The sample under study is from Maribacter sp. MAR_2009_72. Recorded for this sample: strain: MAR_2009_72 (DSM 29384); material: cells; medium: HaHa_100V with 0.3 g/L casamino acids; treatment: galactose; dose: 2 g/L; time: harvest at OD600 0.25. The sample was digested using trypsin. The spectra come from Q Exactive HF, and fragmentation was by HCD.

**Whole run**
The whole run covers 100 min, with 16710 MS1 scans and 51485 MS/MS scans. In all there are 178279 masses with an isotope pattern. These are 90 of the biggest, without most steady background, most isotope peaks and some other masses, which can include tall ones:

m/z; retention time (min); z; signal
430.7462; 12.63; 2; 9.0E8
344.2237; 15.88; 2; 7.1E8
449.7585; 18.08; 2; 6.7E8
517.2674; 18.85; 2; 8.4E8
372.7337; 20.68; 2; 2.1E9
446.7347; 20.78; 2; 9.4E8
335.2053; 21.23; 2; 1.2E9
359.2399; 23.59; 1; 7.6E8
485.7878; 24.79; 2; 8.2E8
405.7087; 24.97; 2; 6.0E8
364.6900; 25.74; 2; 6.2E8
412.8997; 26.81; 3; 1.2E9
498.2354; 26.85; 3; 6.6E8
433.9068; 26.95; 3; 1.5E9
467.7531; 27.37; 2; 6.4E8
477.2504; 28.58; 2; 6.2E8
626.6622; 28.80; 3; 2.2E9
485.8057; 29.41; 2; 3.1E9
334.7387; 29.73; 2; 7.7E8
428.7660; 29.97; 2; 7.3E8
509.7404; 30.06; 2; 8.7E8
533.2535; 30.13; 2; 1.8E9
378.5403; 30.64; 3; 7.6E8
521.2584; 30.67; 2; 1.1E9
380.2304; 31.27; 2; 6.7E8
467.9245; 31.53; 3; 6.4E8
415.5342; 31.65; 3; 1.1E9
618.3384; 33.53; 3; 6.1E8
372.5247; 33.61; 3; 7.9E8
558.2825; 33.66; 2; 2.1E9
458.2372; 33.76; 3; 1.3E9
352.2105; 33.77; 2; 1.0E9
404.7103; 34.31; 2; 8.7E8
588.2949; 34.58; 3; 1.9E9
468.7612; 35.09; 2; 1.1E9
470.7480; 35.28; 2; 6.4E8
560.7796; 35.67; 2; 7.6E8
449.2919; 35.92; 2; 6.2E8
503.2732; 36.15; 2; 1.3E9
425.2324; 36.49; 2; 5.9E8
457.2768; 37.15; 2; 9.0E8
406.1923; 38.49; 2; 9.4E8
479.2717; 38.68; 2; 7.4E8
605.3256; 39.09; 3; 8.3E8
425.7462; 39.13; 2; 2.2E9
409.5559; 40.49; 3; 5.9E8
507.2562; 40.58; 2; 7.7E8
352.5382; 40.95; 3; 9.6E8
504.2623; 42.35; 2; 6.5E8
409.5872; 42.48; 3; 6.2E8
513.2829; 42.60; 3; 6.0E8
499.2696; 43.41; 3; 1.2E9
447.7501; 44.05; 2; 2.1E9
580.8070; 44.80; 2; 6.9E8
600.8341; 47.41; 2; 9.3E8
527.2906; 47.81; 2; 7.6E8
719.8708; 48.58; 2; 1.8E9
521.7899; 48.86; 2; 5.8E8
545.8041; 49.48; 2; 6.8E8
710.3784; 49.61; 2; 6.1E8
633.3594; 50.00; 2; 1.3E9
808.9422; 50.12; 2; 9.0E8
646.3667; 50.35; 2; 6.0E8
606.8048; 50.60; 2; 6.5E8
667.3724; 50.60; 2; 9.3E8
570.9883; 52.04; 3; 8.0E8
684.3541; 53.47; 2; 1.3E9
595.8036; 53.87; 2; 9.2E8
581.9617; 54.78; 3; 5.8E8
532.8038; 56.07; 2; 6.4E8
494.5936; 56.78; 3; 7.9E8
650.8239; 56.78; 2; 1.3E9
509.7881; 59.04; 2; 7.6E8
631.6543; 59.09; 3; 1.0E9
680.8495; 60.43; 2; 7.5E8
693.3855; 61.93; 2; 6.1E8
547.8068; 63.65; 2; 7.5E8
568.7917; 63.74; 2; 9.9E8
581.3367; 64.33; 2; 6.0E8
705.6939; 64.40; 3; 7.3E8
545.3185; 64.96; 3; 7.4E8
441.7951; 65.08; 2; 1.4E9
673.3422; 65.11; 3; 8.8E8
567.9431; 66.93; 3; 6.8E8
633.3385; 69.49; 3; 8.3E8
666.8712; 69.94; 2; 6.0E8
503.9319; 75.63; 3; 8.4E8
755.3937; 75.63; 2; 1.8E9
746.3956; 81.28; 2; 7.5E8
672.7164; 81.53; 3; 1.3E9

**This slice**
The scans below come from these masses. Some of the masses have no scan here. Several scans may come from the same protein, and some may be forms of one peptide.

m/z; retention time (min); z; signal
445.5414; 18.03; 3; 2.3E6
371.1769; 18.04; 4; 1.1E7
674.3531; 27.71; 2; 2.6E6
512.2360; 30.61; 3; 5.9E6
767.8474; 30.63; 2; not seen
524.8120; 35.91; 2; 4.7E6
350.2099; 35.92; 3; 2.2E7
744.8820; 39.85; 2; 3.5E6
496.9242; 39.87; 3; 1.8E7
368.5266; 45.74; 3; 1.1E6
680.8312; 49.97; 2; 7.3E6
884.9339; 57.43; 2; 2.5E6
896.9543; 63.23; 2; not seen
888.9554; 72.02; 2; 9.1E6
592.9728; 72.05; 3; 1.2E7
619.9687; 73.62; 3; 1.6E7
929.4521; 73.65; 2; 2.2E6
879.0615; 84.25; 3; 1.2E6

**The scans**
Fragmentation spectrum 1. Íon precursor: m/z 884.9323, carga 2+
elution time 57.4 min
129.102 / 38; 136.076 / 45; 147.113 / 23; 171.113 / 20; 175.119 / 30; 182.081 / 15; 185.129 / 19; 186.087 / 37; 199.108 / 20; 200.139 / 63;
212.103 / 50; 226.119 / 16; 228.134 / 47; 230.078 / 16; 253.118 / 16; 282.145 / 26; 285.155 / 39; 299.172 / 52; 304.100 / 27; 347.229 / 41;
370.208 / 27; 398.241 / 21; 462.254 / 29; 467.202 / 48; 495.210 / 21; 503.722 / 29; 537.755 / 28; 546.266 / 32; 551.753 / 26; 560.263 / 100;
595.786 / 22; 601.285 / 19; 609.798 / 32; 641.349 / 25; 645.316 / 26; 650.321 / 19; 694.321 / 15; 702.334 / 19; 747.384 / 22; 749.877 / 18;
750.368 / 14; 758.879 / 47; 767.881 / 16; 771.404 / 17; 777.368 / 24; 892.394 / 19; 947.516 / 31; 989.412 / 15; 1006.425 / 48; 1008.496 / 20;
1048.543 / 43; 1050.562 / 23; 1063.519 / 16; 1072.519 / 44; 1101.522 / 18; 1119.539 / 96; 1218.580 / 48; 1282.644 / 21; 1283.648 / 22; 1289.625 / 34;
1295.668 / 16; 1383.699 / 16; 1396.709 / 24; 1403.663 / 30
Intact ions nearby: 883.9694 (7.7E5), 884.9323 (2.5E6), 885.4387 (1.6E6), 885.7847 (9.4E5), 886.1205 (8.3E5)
Shortlist:
- GGNHTPNVDNIVANIAY	98%
Labelled peaks:
560.263: b11++
200.139: internal NI-CO
299.172: internal ANI
212.103: internal PN
467.202: b5
1218.580: b12
1006.425: b10
228.134: internal NI
758.879: b15++
136.076: immonium Y
285.155: internal VAN
186.087: internal AN
1289.625: b13
609.798: b12++
1403.663: b14
503.722: b10++
370.208: internal ANIA
551.753: b11-NH3++
645.316: b13++
777.368: b8
398.241: internal NIVA
495.210: b10-NH3++
199.108: internal TP
171.113: internal VA
601.285: b12-NH3++
892.394: b9
702.334: b14++
185.129: internal IA
1101.522: b11-H2O
749.877: b15-H2O++
253.118: y2
230.078: internal DN
182.081: y1
989.412: b10-NH3
750.368: b15-NH3++

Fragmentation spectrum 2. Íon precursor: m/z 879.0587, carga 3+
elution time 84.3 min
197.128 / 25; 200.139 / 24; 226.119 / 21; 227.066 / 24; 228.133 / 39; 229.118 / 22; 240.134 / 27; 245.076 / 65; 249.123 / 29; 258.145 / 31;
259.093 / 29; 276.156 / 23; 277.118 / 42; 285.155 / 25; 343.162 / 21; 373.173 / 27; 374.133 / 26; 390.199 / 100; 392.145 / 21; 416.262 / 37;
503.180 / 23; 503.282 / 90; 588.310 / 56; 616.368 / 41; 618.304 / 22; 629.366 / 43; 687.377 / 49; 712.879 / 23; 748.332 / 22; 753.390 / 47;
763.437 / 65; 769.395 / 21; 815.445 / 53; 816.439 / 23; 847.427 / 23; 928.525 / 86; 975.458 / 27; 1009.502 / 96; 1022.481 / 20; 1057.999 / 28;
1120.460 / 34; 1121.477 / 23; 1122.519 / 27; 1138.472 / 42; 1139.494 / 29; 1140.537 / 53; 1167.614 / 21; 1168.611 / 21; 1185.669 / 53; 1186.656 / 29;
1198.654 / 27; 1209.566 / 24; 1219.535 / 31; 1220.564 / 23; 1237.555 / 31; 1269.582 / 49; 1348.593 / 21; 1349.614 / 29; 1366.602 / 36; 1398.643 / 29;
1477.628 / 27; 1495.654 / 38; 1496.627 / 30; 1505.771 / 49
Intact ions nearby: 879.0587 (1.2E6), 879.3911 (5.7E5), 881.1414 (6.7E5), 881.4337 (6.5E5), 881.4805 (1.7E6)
Shortlist:
- EDFEAFRENVEEMMDFIINEK	99%
Protein: a variant or close relative of PUR family DNA/RNA-binding protein (V1I91_16765, A0ABU7IXL5, Maribacter cobaltidurans)
Labelled peaks:
390.199: y3
1009.502: y8
503.282: y4
245.076: b2
763.437: y6
1140.537: y9
1269.582: y10
1138.472: b9
277.118: internal FE
616.368: y5
228.133: internal IN
1495.654: b12
1366.602: b11
1120.460: b9-H2O
258.145: y2-H2O
1237.555: b10
1219.535: b10-H2O
1398.643: y11
259.093: internal EE
249.123: internal FE-CO
1057.999: y17++
1122.519: y18++
373.173: y3-NH3
1477.628: b12-H2O
374.133: b3-H2O
227.066: b2-H2O
200.139: internal IN-CO
503.180: b4-H2O
276.156: y2
229.118: internal VE
748.332: b12++
392.145: b3
1348.593: b11-H2O
343.162: internal ENV
1022.481: y16++

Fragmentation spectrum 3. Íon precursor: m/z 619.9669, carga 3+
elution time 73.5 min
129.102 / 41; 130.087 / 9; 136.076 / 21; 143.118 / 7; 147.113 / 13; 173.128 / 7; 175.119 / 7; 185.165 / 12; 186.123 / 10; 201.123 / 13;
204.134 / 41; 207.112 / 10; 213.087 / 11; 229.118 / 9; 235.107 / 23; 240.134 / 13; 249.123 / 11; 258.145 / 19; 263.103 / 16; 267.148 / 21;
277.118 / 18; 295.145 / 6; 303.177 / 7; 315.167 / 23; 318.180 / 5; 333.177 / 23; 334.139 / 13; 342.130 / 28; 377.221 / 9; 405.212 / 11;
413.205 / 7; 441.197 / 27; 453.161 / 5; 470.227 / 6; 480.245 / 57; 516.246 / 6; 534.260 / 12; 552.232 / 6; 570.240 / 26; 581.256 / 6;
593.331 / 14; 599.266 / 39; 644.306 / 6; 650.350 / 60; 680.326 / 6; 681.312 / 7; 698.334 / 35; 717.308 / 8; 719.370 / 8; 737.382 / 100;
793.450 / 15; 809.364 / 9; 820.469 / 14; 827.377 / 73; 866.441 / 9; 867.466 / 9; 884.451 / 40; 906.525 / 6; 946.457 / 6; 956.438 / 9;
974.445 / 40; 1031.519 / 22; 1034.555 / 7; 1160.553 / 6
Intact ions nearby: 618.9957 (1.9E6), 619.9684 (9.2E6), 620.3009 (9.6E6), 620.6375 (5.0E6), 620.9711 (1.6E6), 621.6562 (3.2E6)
Shortlist:
- KEPDEVEFFSGIFEGK	99%
Labelled peaks:
737.382: y7
827.377: b7
650.350: y6
480.245: y4
204.134: y2
129.102: y1-H2O
884.451: y8
974.445: b8
599.266: b5
698.334: b6
342.130: internal EPD
441.197: internal PDEV
570.240: internal PDEVE
333.177: y3
315.167: y3-H2O
235.107: internal FS
1031.519: y9
267.148: internal FF-CO
258.145: b2
277.118: internal EF
593.331: y5
201.123: internal EV-CO
334.139: internal FEG
240.134: b2-H2O
147.113: y1
213.087: internal PD
405.212: internal FSGI
249.123: internal EF-CO
186.123: y2-H2O
207.112: internal FS-CO
229.118: internal EV
956.438: b8-H2O
809.364: b7-H2O
130.087: y1-NH3
866.441: y8-H2O
717.308: internal PDEVEF
719.370: y7-H2O
681.312: b6-NH3
470.227: b4
295.145: internal FF
581.256: b5-H2O
680.326: b6-H2O
1160.553: y10
946.457: a8
318.180: internal GIF

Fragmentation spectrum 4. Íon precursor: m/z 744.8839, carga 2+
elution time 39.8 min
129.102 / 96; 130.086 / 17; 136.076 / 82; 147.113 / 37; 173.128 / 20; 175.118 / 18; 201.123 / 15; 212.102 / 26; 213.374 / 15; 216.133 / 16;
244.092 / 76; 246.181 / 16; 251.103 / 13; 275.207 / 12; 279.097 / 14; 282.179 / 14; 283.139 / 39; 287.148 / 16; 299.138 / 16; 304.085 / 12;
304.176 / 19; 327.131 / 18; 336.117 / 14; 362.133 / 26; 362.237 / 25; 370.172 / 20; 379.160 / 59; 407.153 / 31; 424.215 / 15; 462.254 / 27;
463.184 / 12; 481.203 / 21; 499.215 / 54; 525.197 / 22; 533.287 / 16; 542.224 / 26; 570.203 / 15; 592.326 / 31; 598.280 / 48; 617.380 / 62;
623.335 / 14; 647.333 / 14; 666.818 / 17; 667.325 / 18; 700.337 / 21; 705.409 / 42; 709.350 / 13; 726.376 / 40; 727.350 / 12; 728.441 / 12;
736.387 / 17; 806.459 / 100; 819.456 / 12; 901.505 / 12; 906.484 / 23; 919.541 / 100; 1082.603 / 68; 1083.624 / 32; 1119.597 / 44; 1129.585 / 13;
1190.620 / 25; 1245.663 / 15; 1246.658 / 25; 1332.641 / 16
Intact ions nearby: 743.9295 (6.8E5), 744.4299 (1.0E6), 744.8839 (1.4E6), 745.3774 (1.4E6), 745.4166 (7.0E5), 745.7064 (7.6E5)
Shortlist:
- AGDYYLTITESKK	99%
Protein: PUR family DNA/RNA-binding protein (V1I91_16765, A0ABU7IXL5, Maribacter cobaltidurans)
Labelled peaks:
919.541: y8
806.459: y7
129.102: y1-H2O
136.076: immonium Y
244.092: b3
1082.603: y9
379.160: a4
705.409: y6
147.113: y1
407.153: b4
592.326: y5
362.237: y3
130.086: y1-NH3
533.287: y9-NH3++
1245.663: y10
336.117: internal GDY
623.335: y10++
275.207: y2

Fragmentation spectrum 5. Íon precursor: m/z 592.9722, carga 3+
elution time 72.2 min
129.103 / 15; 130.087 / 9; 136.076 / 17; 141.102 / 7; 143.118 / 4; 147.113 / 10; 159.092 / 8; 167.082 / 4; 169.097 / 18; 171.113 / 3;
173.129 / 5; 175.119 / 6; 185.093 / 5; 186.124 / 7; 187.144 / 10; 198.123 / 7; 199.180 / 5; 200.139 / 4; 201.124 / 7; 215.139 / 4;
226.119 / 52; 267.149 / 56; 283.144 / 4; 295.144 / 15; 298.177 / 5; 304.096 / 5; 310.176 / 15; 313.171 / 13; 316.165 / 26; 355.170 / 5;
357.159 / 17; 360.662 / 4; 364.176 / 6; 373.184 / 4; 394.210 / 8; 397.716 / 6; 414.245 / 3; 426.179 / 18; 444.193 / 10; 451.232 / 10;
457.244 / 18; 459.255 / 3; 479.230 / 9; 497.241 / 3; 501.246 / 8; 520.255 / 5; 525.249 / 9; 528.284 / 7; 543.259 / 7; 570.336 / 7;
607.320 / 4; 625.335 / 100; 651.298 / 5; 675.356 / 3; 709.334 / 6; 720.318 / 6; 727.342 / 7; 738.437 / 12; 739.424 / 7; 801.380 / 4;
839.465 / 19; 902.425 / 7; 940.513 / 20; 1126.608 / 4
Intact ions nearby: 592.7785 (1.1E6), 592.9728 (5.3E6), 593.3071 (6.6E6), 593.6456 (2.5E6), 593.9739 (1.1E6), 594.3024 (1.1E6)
Shortlist:
- FFPQMSVTTLPAFYK	99%
Labelled peaks:
625.335: y5
267.149: a2
226.119: internal PQ
316.165: internal PAF
940.513: y8
839.465: y7
169.097: internal PA
457.244: y3
357.159: internal PQM
136.076: immonium Y
295.144: b2
129.103: y1-H2O
310.176: y2
313.171: y5++
147.113: y1
444.193: internal PQMS
187.144: internal TL-CO
130.087: y1-NH3
479.230: internal PAFY
201.124: internal VT
543.259: internal PQMSV
141.102: internal PA-CO
528.284: y4
198.123: internal PQ-CO
720.318: b6-H2O
520.255: b4
173.129: internal VT-CO
651.298: b5
215.139: internal TL
1126.608: y10

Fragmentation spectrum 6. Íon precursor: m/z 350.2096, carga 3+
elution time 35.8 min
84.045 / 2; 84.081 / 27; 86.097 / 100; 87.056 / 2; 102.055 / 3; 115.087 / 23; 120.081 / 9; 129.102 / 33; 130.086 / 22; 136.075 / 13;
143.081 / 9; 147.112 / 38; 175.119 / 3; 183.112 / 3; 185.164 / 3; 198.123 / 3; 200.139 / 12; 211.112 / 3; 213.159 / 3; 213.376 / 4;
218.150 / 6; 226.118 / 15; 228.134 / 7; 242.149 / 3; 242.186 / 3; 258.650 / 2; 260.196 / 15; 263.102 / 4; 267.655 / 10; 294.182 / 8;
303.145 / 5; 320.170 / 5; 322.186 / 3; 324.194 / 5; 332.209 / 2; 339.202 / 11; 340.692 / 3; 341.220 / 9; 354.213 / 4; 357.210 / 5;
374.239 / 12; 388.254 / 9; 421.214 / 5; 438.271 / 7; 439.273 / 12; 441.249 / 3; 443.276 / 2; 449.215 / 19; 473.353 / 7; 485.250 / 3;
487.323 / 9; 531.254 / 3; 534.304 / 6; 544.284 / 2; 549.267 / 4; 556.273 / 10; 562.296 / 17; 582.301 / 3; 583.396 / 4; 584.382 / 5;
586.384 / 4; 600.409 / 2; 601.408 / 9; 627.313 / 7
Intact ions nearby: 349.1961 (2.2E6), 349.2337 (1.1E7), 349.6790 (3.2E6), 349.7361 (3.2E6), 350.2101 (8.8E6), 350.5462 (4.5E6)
Shortlist:
- YRELLNLK	99%
Labelled peaks:
86.097: immonium L/I
147.112: y1
129.102: y1-H2O
84.081: immonium K-NH3
130.086: y1-NH3
449.215: b3
562.296: b4
260.196: y2
136.075: immonium Y
374.239: y3
200.139: internal LN-CO
341.220: internal LLN
487.323: y4
228.134: internal LN
534.304: a4
303.145: b2-NH3
357.210: y3-NH3
421.214: a3
320.170: b2
102.055: immonium E
242.186: y2-H2O
600.409: y5
87.056: immonium N
544.284: b4-H2O
443.276: y7++
84.045: immonium E-H2O

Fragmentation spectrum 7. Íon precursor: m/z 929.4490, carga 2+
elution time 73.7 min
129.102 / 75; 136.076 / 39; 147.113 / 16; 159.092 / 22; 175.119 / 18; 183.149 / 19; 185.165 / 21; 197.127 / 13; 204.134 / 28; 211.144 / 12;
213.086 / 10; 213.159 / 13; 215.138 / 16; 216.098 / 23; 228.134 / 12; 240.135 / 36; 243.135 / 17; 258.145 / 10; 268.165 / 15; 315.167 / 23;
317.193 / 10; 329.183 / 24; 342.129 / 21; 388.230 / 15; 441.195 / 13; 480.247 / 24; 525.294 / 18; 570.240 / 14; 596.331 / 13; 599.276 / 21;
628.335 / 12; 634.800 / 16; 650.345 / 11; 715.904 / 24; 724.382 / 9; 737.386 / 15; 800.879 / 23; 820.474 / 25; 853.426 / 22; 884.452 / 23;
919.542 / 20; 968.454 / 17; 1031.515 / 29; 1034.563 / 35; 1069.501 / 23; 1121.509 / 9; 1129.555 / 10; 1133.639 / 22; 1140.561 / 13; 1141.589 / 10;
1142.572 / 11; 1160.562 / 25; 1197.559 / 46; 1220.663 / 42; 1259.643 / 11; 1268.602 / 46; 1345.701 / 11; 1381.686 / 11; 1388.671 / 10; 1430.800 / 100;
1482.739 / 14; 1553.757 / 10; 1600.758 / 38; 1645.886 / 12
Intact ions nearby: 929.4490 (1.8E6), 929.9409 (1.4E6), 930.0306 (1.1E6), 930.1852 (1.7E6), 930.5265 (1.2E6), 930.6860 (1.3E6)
The same neutral mass as scan 3, at another charge and at about the same time. The peaks in common include scan 3's y1, y2, y4, y6, y7, y8, y9 and y10.
Shortlist:
- KEPDEVEFFSGIFEGK	99%
Labelled peaks:
129.102: y1-H2O
1600.758: y14
240.135: b2-H2O
1031.515: y9
204.134: y2
1160.562: y10
480.247: y4
884.452: y8
315.167: y3-H2O
800.879: y14++
342.129: internal EPD
599.276: b5
147.113: y1
737.386: y7
570.240: internal PDEVE
441.195: internal PDEV
1259.643: y11
1142.572: y10-H2O
650.345: y6
1388.671: y12
258.145: b2
1121.509: b9

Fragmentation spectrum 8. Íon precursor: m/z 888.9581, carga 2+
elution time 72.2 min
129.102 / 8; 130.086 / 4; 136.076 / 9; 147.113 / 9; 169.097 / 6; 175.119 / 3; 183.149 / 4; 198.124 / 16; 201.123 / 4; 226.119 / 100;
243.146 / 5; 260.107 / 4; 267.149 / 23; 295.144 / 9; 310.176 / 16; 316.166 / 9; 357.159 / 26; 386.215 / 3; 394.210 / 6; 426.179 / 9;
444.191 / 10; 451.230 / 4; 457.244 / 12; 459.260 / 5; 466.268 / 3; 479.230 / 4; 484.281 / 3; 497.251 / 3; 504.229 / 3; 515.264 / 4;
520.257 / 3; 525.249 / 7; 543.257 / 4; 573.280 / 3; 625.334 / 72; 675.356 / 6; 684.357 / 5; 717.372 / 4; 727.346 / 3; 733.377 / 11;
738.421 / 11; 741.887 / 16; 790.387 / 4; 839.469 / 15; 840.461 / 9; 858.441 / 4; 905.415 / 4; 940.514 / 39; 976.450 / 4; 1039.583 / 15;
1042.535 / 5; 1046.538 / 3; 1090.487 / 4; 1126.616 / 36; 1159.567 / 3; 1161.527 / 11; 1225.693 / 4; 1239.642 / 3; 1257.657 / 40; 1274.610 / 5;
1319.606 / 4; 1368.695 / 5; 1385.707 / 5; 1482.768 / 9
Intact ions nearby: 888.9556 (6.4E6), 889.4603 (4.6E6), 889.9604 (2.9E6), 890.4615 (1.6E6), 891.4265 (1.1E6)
The same neutral mass as scan 5, at another charge and at about the same time. The peaks in common include scan 5's b4, y1, y2, y3, y5, y7, y8 and y10.
Shortlist:
- FFPQMSVTTLPAFYK	99%
Labelled peaks:
226.119: internal PQ
625.334: y5
1257.657: y11
940.514: y8
1126.616: y10
357.159: internal PQM
267.149: a2
310.176: y2
198.124: internal PQ-CO
741.887: y13++
1039.583: y9
839.469: y7
457.244: y3
733.377: y13-NH3++
738.421: y6
444.191: internal PQMS
147.113: y1
136.076: immonium Y
1482.768: y13
316.166: internal PAF
295.144: b2
129.102: y1-H2O
169.097: internal PA
684.357: y12-H2O++
1385.707: y12
1368.695: y12-NH3
479.230: internal PAFY
201.123: internal VT
543.257: internal PQMSV
130.086: y1-NH3
260.107: internal QM
1239.642: y11-H2O
520.257: b4
504.229: internal FPQM

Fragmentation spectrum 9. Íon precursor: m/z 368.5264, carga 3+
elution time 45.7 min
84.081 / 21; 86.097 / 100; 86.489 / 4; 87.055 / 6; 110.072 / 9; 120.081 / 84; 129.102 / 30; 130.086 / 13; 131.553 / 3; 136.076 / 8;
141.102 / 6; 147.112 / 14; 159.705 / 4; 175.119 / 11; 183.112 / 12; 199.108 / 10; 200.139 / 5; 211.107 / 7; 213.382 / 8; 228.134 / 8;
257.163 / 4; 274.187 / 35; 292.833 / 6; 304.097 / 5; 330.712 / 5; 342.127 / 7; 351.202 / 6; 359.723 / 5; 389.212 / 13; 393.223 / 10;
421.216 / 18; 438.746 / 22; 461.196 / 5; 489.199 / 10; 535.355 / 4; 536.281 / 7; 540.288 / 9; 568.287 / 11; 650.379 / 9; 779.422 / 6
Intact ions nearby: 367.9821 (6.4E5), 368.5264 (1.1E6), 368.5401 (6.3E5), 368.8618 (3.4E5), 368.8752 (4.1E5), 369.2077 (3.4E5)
Shortlist:
- RTYFFDVR	99%
Protein: PUR family DNA/RNA-binding protein (V1I91_16765, A0ABU7IXL5, Maribacter cobaltidurans)
Labelled peaks:
120.081: immonium F
274.187: y2
421.216: b3
389.212: y3
175.119: y1
568.287: b4
393.223: a3
540.288: a4
136.076: immonium Y
536.281: y4
257.163: y2-NH3

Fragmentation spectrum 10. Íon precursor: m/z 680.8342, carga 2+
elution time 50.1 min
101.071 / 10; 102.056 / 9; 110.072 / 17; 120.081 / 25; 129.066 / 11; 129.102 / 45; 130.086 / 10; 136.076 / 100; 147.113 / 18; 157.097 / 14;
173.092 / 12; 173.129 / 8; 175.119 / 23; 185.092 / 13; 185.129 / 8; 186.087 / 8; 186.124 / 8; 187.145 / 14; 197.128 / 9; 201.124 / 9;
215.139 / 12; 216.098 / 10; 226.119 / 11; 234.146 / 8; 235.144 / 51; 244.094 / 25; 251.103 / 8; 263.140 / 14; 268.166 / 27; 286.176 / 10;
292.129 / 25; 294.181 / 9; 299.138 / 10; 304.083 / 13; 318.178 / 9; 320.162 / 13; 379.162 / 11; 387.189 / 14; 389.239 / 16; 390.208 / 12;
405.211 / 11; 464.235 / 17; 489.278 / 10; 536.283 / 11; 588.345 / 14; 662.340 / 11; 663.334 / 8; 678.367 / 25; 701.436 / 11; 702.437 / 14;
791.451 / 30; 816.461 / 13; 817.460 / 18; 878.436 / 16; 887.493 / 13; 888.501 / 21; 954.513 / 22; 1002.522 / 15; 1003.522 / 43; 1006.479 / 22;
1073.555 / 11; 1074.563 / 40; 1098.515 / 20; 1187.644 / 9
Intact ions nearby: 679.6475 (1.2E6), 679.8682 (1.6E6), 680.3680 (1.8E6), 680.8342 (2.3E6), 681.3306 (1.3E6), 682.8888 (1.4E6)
Relative to scan 4, the neutral mass is about 128.10 Da lighter. Recurring here: that scan's b3 and y1. Moved by the same mass: that scan's y5 to 464.235 (y4 here), y7 to 678.367 (y6 here), y8 to 791.451 (y7 here), y9 to 954.513 (y8 here).
Shortlist:
- AGDYYLTITESK	99%
Protein: PUR family DNA/RNA-binding protein (V1I91_16765, A0ABU7IXL5, Maribacter cobaltidurans)
Labelled peaks:
136.076: immonium Y
129.102: y1-H2O
791.451: y7
244.094: b3
678.367: y6
954.513: y8
147.113: y1
464.235: y4
129.066: b2
130.086: y1-NH3
216.098: a3
101.071: a2
102.056: immonium E
234.146: y2
Apparently also in the isolation window: ATIADADIVVSAGR, charge 2, m/z 679.87; its peaks: b2 173.092, y1 175.119, b3 286.176, y4 390.208, y5 489.278, y6 588.345, y8 816.461, y9 887.493, y10 1002.522, y11 1073.555

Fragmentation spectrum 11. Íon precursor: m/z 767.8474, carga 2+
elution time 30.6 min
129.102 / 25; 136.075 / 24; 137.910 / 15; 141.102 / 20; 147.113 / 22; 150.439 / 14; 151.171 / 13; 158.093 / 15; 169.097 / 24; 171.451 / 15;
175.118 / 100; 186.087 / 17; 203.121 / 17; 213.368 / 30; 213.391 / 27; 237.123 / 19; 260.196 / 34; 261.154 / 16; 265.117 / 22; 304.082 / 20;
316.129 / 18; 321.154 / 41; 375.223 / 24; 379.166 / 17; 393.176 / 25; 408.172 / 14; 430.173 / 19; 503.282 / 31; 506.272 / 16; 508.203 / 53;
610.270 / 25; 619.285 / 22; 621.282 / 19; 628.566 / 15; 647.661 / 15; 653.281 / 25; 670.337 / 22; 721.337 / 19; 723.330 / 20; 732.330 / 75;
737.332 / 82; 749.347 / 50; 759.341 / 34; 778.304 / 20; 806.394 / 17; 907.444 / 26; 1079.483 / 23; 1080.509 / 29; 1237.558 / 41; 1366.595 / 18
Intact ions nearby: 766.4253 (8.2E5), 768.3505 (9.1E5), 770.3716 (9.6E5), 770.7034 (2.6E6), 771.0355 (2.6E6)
Shortlist:
- APEGTGDTHYSIMR	90%
Labelled peaks:
175.118: y1
732.330: y13++
1237.558: y11
759.341: precursor-NH3++
907.444: y7
610.270: y11-H2O++
136.075: immonium Y
169.097: b2
1079.483: y9
619.285: y11++
141.102: a2
723.330: y13-H2O++
1366.595: y12
806.394: y6
506.272: y4
158.093: y1-NH3

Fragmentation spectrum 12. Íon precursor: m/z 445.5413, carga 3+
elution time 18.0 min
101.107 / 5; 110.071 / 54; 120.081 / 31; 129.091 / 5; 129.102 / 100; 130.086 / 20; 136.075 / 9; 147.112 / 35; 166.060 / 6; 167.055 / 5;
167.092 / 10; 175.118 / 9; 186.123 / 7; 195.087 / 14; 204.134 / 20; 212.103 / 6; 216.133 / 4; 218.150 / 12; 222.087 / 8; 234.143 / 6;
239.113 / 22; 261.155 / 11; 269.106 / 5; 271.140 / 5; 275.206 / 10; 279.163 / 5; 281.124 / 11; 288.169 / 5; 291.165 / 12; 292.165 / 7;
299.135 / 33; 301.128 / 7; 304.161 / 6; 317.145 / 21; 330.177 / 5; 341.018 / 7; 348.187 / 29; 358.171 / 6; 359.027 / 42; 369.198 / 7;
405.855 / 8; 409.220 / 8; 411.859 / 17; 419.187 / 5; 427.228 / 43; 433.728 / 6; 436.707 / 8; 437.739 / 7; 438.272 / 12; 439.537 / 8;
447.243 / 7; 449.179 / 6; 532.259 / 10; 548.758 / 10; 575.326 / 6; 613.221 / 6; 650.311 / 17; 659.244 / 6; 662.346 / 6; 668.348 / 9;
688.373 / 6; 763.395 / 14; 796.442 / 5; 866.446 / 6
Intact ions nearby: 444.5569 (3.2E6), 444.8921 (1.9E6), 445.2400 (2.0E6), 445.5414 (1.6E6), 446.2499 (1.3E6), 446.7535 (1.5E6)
Shortlist:
- THDDGSFHYKK	99%
Protein: PUR family DNA/RNA-binding protein (V1I91_16765, A0ABU7IXL5, Maribacter cobaltidurans)
Labelled peaks:
129.102: y1-H2O
110.071: immonium H
147.112: y1
120.081: immonium F
239.113: b2
130.086: y1-NH3
411.859: y10+++
438.272: y3
275.206: y2
548.758: y9++
136.075: immonium Y
439.537: precursor-H2O+++
613.221: b6
433.728: y7++
449.179: b8++
575.326: y4
866.446: y7
101.107: immonium K
288.169: y4++

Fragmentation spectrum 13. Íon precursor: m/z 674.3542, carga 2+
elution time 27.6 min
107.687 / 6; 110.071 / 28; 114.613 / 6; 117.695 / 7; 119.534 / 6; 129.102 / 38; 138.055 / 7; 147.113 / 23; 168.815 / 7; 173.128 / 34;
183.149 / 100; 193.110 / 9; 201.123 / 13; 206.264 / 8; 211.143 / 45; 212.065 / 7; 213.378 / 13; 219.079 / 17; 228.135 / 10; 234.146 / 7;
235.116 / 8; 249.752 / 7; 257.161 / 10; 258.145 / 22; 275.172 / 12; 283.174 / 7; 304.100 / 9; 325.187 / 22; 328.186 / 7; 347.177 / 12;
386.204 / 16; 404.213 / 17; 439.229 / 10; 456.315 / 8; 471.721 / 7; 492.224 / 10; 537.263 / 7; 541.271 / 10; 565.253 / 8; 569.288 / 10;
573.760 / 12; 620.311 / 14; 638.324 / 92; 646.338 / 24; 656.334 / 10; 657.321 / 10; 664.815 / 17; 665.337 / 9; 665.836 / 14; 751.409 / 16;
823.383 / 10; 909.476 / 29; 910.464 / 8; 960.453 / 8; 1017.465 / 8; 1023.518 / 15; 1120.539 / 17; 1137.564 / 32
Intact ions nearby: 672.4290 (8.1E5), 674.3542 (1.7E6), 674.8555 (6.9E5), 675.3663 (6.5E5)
Shortlist:
- PLNNGTLPHEQK	99%
Labelled peaks:
183.149: a2
638.324: y5
211.143: b2
129.102: y1-H2O
1137.564: y10
909.476: y8
110.071: immonium H
147.113: y1
258.145: y2-NH3
325.187: b3
1120.539: y10-NH3
404.213: y3
751.409: y6
386.204: y3-H2O
1023.518: y9
620.311: y5-H2O
665.836: precursor-NH3++
275.172: y2
569.288: y10++
257.161: y2-H2O
439.229: b4
541.271: y4
228.135: internal LN
235.116: internal PH

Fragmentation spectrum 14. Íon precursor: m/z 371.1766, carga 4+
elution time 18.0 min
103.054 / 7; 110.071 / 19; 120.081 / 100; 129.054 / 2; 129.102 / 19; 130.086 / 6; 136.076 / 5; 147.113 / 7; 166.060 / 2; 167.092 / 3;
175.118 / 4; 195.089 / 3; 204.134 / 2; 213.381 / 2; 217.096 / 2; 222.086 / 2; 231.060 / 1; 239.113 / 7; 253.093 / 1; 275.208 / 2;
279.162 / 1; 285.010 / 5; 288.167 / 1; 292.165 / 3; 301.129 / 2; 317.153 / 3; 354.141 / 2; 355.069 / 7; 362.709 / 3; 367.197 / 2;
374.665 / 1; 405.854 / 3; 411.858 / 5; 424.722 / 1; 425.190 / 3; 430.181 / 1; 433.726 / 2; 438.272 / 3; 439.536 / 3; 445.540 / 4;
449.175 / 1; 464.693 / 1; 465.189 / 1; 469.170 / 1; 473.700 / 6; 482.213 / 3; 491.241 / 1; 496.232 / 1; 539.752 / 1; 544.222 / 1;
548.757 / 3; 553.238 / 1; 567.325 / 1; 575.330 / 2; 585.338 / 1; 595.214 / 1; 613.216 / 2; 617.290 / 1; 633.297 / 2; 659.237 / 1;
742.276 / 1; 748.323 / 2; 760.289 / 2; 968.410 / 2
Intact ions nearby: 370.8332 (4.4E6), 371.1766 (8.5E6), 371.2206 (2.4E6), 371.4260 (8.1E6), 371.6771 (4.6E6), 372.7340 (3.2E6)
Compared with scan 12, this peptide measures about 147.08 Da heavier. The two peak together, so the shorter may have broken off the longer in the ion source. Shared peaks include scan 12's y1, y2, y3, y4, y4++, y7++, y9++ and y10+++. Shifted by that mass: that scan's b6 to 760.289 (b7 here).
Shortlist:
- FTHDDGSFHYKK	99%
Protein: PUR family DNA/RNA-binding protein (V1I91_16765, A0ABU7IXL5, Maribacter cobaltidurans)
Labelled peaks:
120.081: immonium F
129.102: y1-H2O
110.071: immonium H
147.113: y1
239.113: internal TH
130.086: y1-NH3
136.076: immonium Y
411.858: y10+++
445.540: y11+++
438.272: y3
292.165: internal YK
548.757: y9++
275.208: y2
575.330: y4
301.129: internal HY
760.289: b7
433.726: y7++
354.141: internal THD
742.276: b7-H2O
469.170: internal THDD
491.241: y8++
288.167: y4++
231.060: internal DD
424.722: y7-H2O++
617.290: y10++
539.752: y9-H2O++
253.093: internal HD

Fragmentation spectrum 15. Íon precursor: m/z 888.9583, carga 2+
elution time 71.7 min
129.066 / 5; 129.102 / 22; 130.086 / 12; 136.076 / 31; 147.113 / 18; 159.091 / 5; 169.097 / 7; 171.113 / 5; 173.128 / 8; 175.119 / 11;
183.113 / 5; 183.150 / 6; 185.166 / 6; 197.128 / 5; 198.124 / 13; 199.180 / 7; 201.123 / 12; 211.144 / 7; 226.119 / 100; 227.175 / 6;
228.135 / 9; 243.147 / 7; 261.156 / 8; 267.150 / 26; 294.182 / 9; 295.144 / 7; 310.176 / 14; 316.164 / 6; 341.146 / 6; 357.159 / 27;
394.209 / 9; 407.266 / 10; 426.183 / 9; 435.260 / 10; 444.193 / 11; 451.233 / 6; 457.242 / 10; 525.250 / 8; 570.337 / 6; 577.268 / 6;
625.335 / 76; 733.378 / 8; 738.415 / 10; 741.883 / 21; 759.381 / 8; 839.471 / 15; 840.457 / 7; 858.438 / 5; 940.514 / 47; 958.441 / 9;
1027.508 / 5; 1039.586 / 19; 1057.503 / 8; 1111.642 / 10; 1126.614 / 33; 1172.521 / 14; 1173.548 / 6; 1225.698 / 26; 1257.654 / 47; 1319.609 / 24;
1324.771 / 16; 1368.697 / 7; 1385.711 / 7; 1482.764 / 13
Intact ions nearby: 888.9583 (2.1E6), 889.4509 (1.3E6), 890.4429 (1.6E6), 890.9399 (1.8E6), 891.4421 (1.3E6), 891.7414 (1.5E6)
Same precursor as scan 8. Shared peaks include scan 8's y7, y8, y9, y10, y11, y12, y13 and y13++.
Shortlist:
- FFPQMSVTTLPAFYK	99%
Labelled peaks:
226.119: internal PQ
625.335: y5
940.514: y8
1257.654: y11
1126.614: y10
136.076: immonium Y
357.159: internal PQM
267.150: a2
129.102: y1-H2O
741.883: y13++
1039.586: y9
147.113: y1
839.471: y7
310.176: y2
198.124: internal PQ-CO
1482.764: y13
130.086: y1-NH3
201.123: internal VT
444.193: internal PQMS
738.415: y6
457.242: y3
733.378: y13-NH3++
173.128: internal VT-CO
169.097: internal PA
1385.711: y12
295.144: b2
211.144: internal LP
1368.697: y12-NH3
183.150: internal LP-CO
316.164: internal PAF
183.113: internal VT-H2O

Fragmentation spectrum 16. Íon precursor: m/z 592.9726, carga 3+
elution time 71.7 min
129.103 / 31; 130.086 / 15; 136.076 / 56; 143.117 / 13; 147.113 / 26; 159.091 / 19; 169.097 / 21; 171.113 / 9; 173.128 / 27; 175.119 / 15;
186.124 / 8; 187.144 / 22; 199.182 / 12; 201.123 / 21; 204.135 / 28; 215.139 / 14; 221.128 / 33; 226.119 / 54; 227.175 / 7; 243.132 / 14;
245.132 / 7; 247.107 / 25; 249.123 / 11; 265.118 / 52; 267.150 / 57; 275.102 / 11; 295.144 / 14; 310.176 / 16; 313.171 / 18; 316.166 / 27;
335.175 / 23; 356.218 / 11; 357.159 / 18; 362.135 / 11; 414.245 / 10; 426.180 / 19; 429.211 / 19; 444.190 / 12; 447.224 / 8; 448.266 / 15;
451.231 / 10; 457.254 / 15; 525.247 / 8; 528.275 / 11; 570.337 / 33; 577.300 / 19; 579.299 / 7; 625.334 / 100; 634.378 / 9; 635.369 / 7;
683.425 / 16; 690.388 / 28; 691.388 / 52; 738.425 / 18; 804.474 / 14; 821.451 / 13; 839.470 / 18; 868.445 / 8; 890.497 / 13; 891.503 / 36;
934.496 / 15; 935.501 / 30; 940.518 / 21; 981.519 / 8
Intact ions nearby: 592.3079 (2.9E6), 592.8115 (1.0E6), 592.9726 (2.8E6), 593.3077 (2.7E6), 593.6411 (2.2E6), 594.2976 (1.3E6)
The same precursor as scan 5. The peaks in common include scan 5's b2, y1, y2, y5, y5++, y7 and y8.
Shortlist:
- FFPQMSVTTLPAFYK	99%
Labelled peaks:
625.334: y5
267.150: a2
136.076: immonium Y
129.103: y1-H2O
316.166: internal PAF
147.113: y1
940.518: y8
839.470: y7
738.425: y6
357.159: internal PQM
313.171: y5++
310.176: y2
130.086: y1-NH3
295.144: b2
821.451: y7-H2O
444.190: internal PQMS

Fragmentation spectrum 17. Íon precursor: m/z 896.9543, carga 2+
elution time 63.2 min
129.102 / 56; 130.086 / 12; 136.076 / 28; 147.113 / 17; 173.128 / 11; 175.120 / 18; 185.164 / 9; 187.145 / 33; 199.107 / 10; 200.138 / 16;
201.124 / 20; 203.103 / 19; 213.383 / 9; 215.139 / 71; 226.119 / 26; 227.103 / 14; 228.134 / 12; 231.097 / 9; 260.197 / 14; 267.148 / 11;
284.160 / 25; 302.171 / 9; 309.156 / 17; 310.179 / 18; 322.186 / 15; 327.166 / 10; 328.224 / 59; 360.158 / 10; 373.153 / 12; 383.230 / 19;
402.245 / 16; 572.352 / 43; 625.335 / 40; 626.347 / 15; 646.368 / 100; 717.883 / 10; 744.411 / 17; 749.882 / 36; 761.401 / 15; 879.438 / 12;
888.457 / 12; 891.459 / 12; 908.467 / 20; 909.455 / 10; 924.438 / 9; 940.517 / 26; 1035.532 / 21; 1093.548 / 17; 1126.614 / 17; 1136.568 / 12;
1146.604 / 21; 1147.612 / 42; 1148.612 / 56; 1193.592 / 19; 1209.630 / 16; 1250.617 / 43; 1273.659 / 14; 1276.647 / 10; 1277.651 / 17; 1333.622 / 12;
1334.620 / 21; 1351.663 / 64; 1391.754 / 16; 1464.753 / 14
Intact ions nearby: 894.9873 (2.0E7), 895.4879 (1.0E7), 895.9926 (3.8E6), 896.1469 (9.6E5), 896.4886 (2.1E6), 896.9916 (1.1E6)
Compared with scan 15, the neutral mass is about 15.99 Da heavier. Shared peaks include scan 15's y1, y2, y5, y8 and y10. Shifted by that mass, divided by the ion's charge: that scan's y11 to 1273.659, y13++ to 749.882.
Shortlist:
- FFPQM(+15.99)SVTTLPAFYK	99%
Labelled peaks:
129.102: y1-H2O
625.335: y5
749.882: y13++
136.076: immonium Y
940.517: y8
310.179: y2
147.113: y1
1126.614: y10
1273.659: y11
130.086: y1-NH3
267.148: a2
717.883: y13-CH4SO++

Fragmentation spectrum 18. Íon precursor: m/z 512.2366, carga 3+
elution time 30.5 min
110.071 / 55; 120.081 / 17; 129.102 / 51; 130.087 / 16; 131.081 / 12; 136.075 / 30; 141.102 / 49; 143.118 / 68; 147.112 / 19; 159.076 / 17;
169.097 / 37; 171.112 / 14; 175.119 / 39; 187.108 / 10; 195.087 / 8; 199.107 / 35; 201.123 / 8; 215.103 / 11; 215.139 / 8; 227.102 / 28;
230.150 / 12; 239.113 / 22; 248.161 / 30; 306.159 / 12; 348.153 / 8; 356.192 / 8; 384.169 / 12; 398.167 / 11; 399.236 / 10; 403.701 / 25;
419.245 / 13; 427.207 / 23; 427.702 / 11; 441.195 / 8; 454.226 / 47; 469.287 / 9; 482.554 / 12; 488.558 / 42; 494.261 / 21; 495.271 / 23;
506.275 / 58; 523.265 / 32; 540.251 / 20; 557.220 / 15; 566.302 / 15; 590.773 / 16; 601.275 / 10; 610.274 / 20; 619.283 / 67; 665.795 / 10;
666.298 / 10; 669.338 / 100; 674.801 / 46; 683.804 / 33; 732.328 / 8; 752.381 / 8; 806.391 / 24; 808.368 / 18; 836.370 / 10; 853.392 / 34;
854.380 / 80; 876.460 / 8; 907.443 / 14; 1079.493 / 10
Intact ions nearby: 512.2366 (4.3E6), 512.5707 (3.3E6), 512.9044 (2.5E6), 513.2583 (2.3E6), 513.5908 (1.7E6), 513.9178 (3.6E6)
The same neutral mass as scan 11, in a different charge state and at about the same time. Shared peaks include scan 11's b2, y1, y4, y6, y7, y9, y11++ and y13++.
Shortlist:
- APEGTGDTHYSIMR	99%
Labelled peaks:
669.338: y5
619.283: y11++
506.275: y4
110.071: immonium H
141.102: a2
454.226: y7++
674.801: y12-H2O++
488.558: y13+++
175.119: y1
169.097: b2
199.107: internal PE-CO
683.804: y12++
136.075: immonium Y
227.102: internal PE
403.701: y6++
806.391: y6
239.113: internal TH
610.274: y11-H2O++
540.251: y9++
159.076: internal GT
590.773: y10++
557.220: internal PEGTGD
907.443: y7
419.245: y3
131.081: internal GT-CO
306.159: y2
1079.493: y9
201.123: internal SI
732.328: y13++

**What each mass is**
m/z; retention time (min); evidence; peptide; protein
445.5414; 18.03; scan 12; THDDGSFHYKK; PUR family DNA/RNA-binding protein (A0ABU7IXL5)
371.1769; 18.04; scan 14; FTHDDGSFHYKK; PUR family DNA/RNA-binding protein (A0ABU7IXL5)
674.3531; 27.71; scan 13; PLNNGTLPHEQK; -
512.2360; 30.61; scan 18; APEGTGDTHYSIMR; -
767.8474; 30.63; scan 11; APEGTGDTHYSIMR; -
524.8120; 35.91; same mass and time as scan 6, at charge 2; YRELLNLK; -
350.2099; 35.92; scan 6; YRELLNLK; -
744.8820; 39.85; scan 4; AGDYYLTITESKK; PUR family DNA/RNA-binding protein (A0ABU7IXL5)
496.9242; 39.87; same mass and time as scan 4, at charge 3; AGDYYLTITESKK; PUR family DNA/RNA-binding protein (A0ABU7IXL5)
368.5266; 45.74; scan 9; RTYFFDVR; PUR family DNA/RNA-binding protein (A0ABU7IXL5)
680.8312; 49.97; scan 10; AGDYYLTITESK; PUR family DNA/RNA-binding protein (A0ABU7IXL5)
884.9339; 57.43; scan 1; GGNHTPNVDNIVANIAY; -
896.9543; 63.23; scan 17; FFPQM(+15.99)SVTTLPAFYK; -
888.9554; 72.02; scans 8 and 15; FFPQMSVTTLPAFYK; -
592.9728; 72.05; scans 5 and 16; FFPQMSVTTLPAFYK; -
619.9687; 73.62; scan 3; KEPDEVEFFSGIFEGK; -
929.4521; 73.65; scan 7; KEPDEVEFFSGIFEGK; -
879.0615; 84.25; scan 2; EDFEAFRENVEEMMDFIINEK; a variant or close relative of PUR family DNA/RNA-binding protein (A0ABU7IXL5)

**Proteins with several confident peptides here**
- Scans 2, 4, 9, 10, 12 and 14: 6 peptides of PUR family DNA/RNA-binding protein (V1I91_16765, A0ABU7IXL5, Maribacter cobaltidurans) or of its close relatives.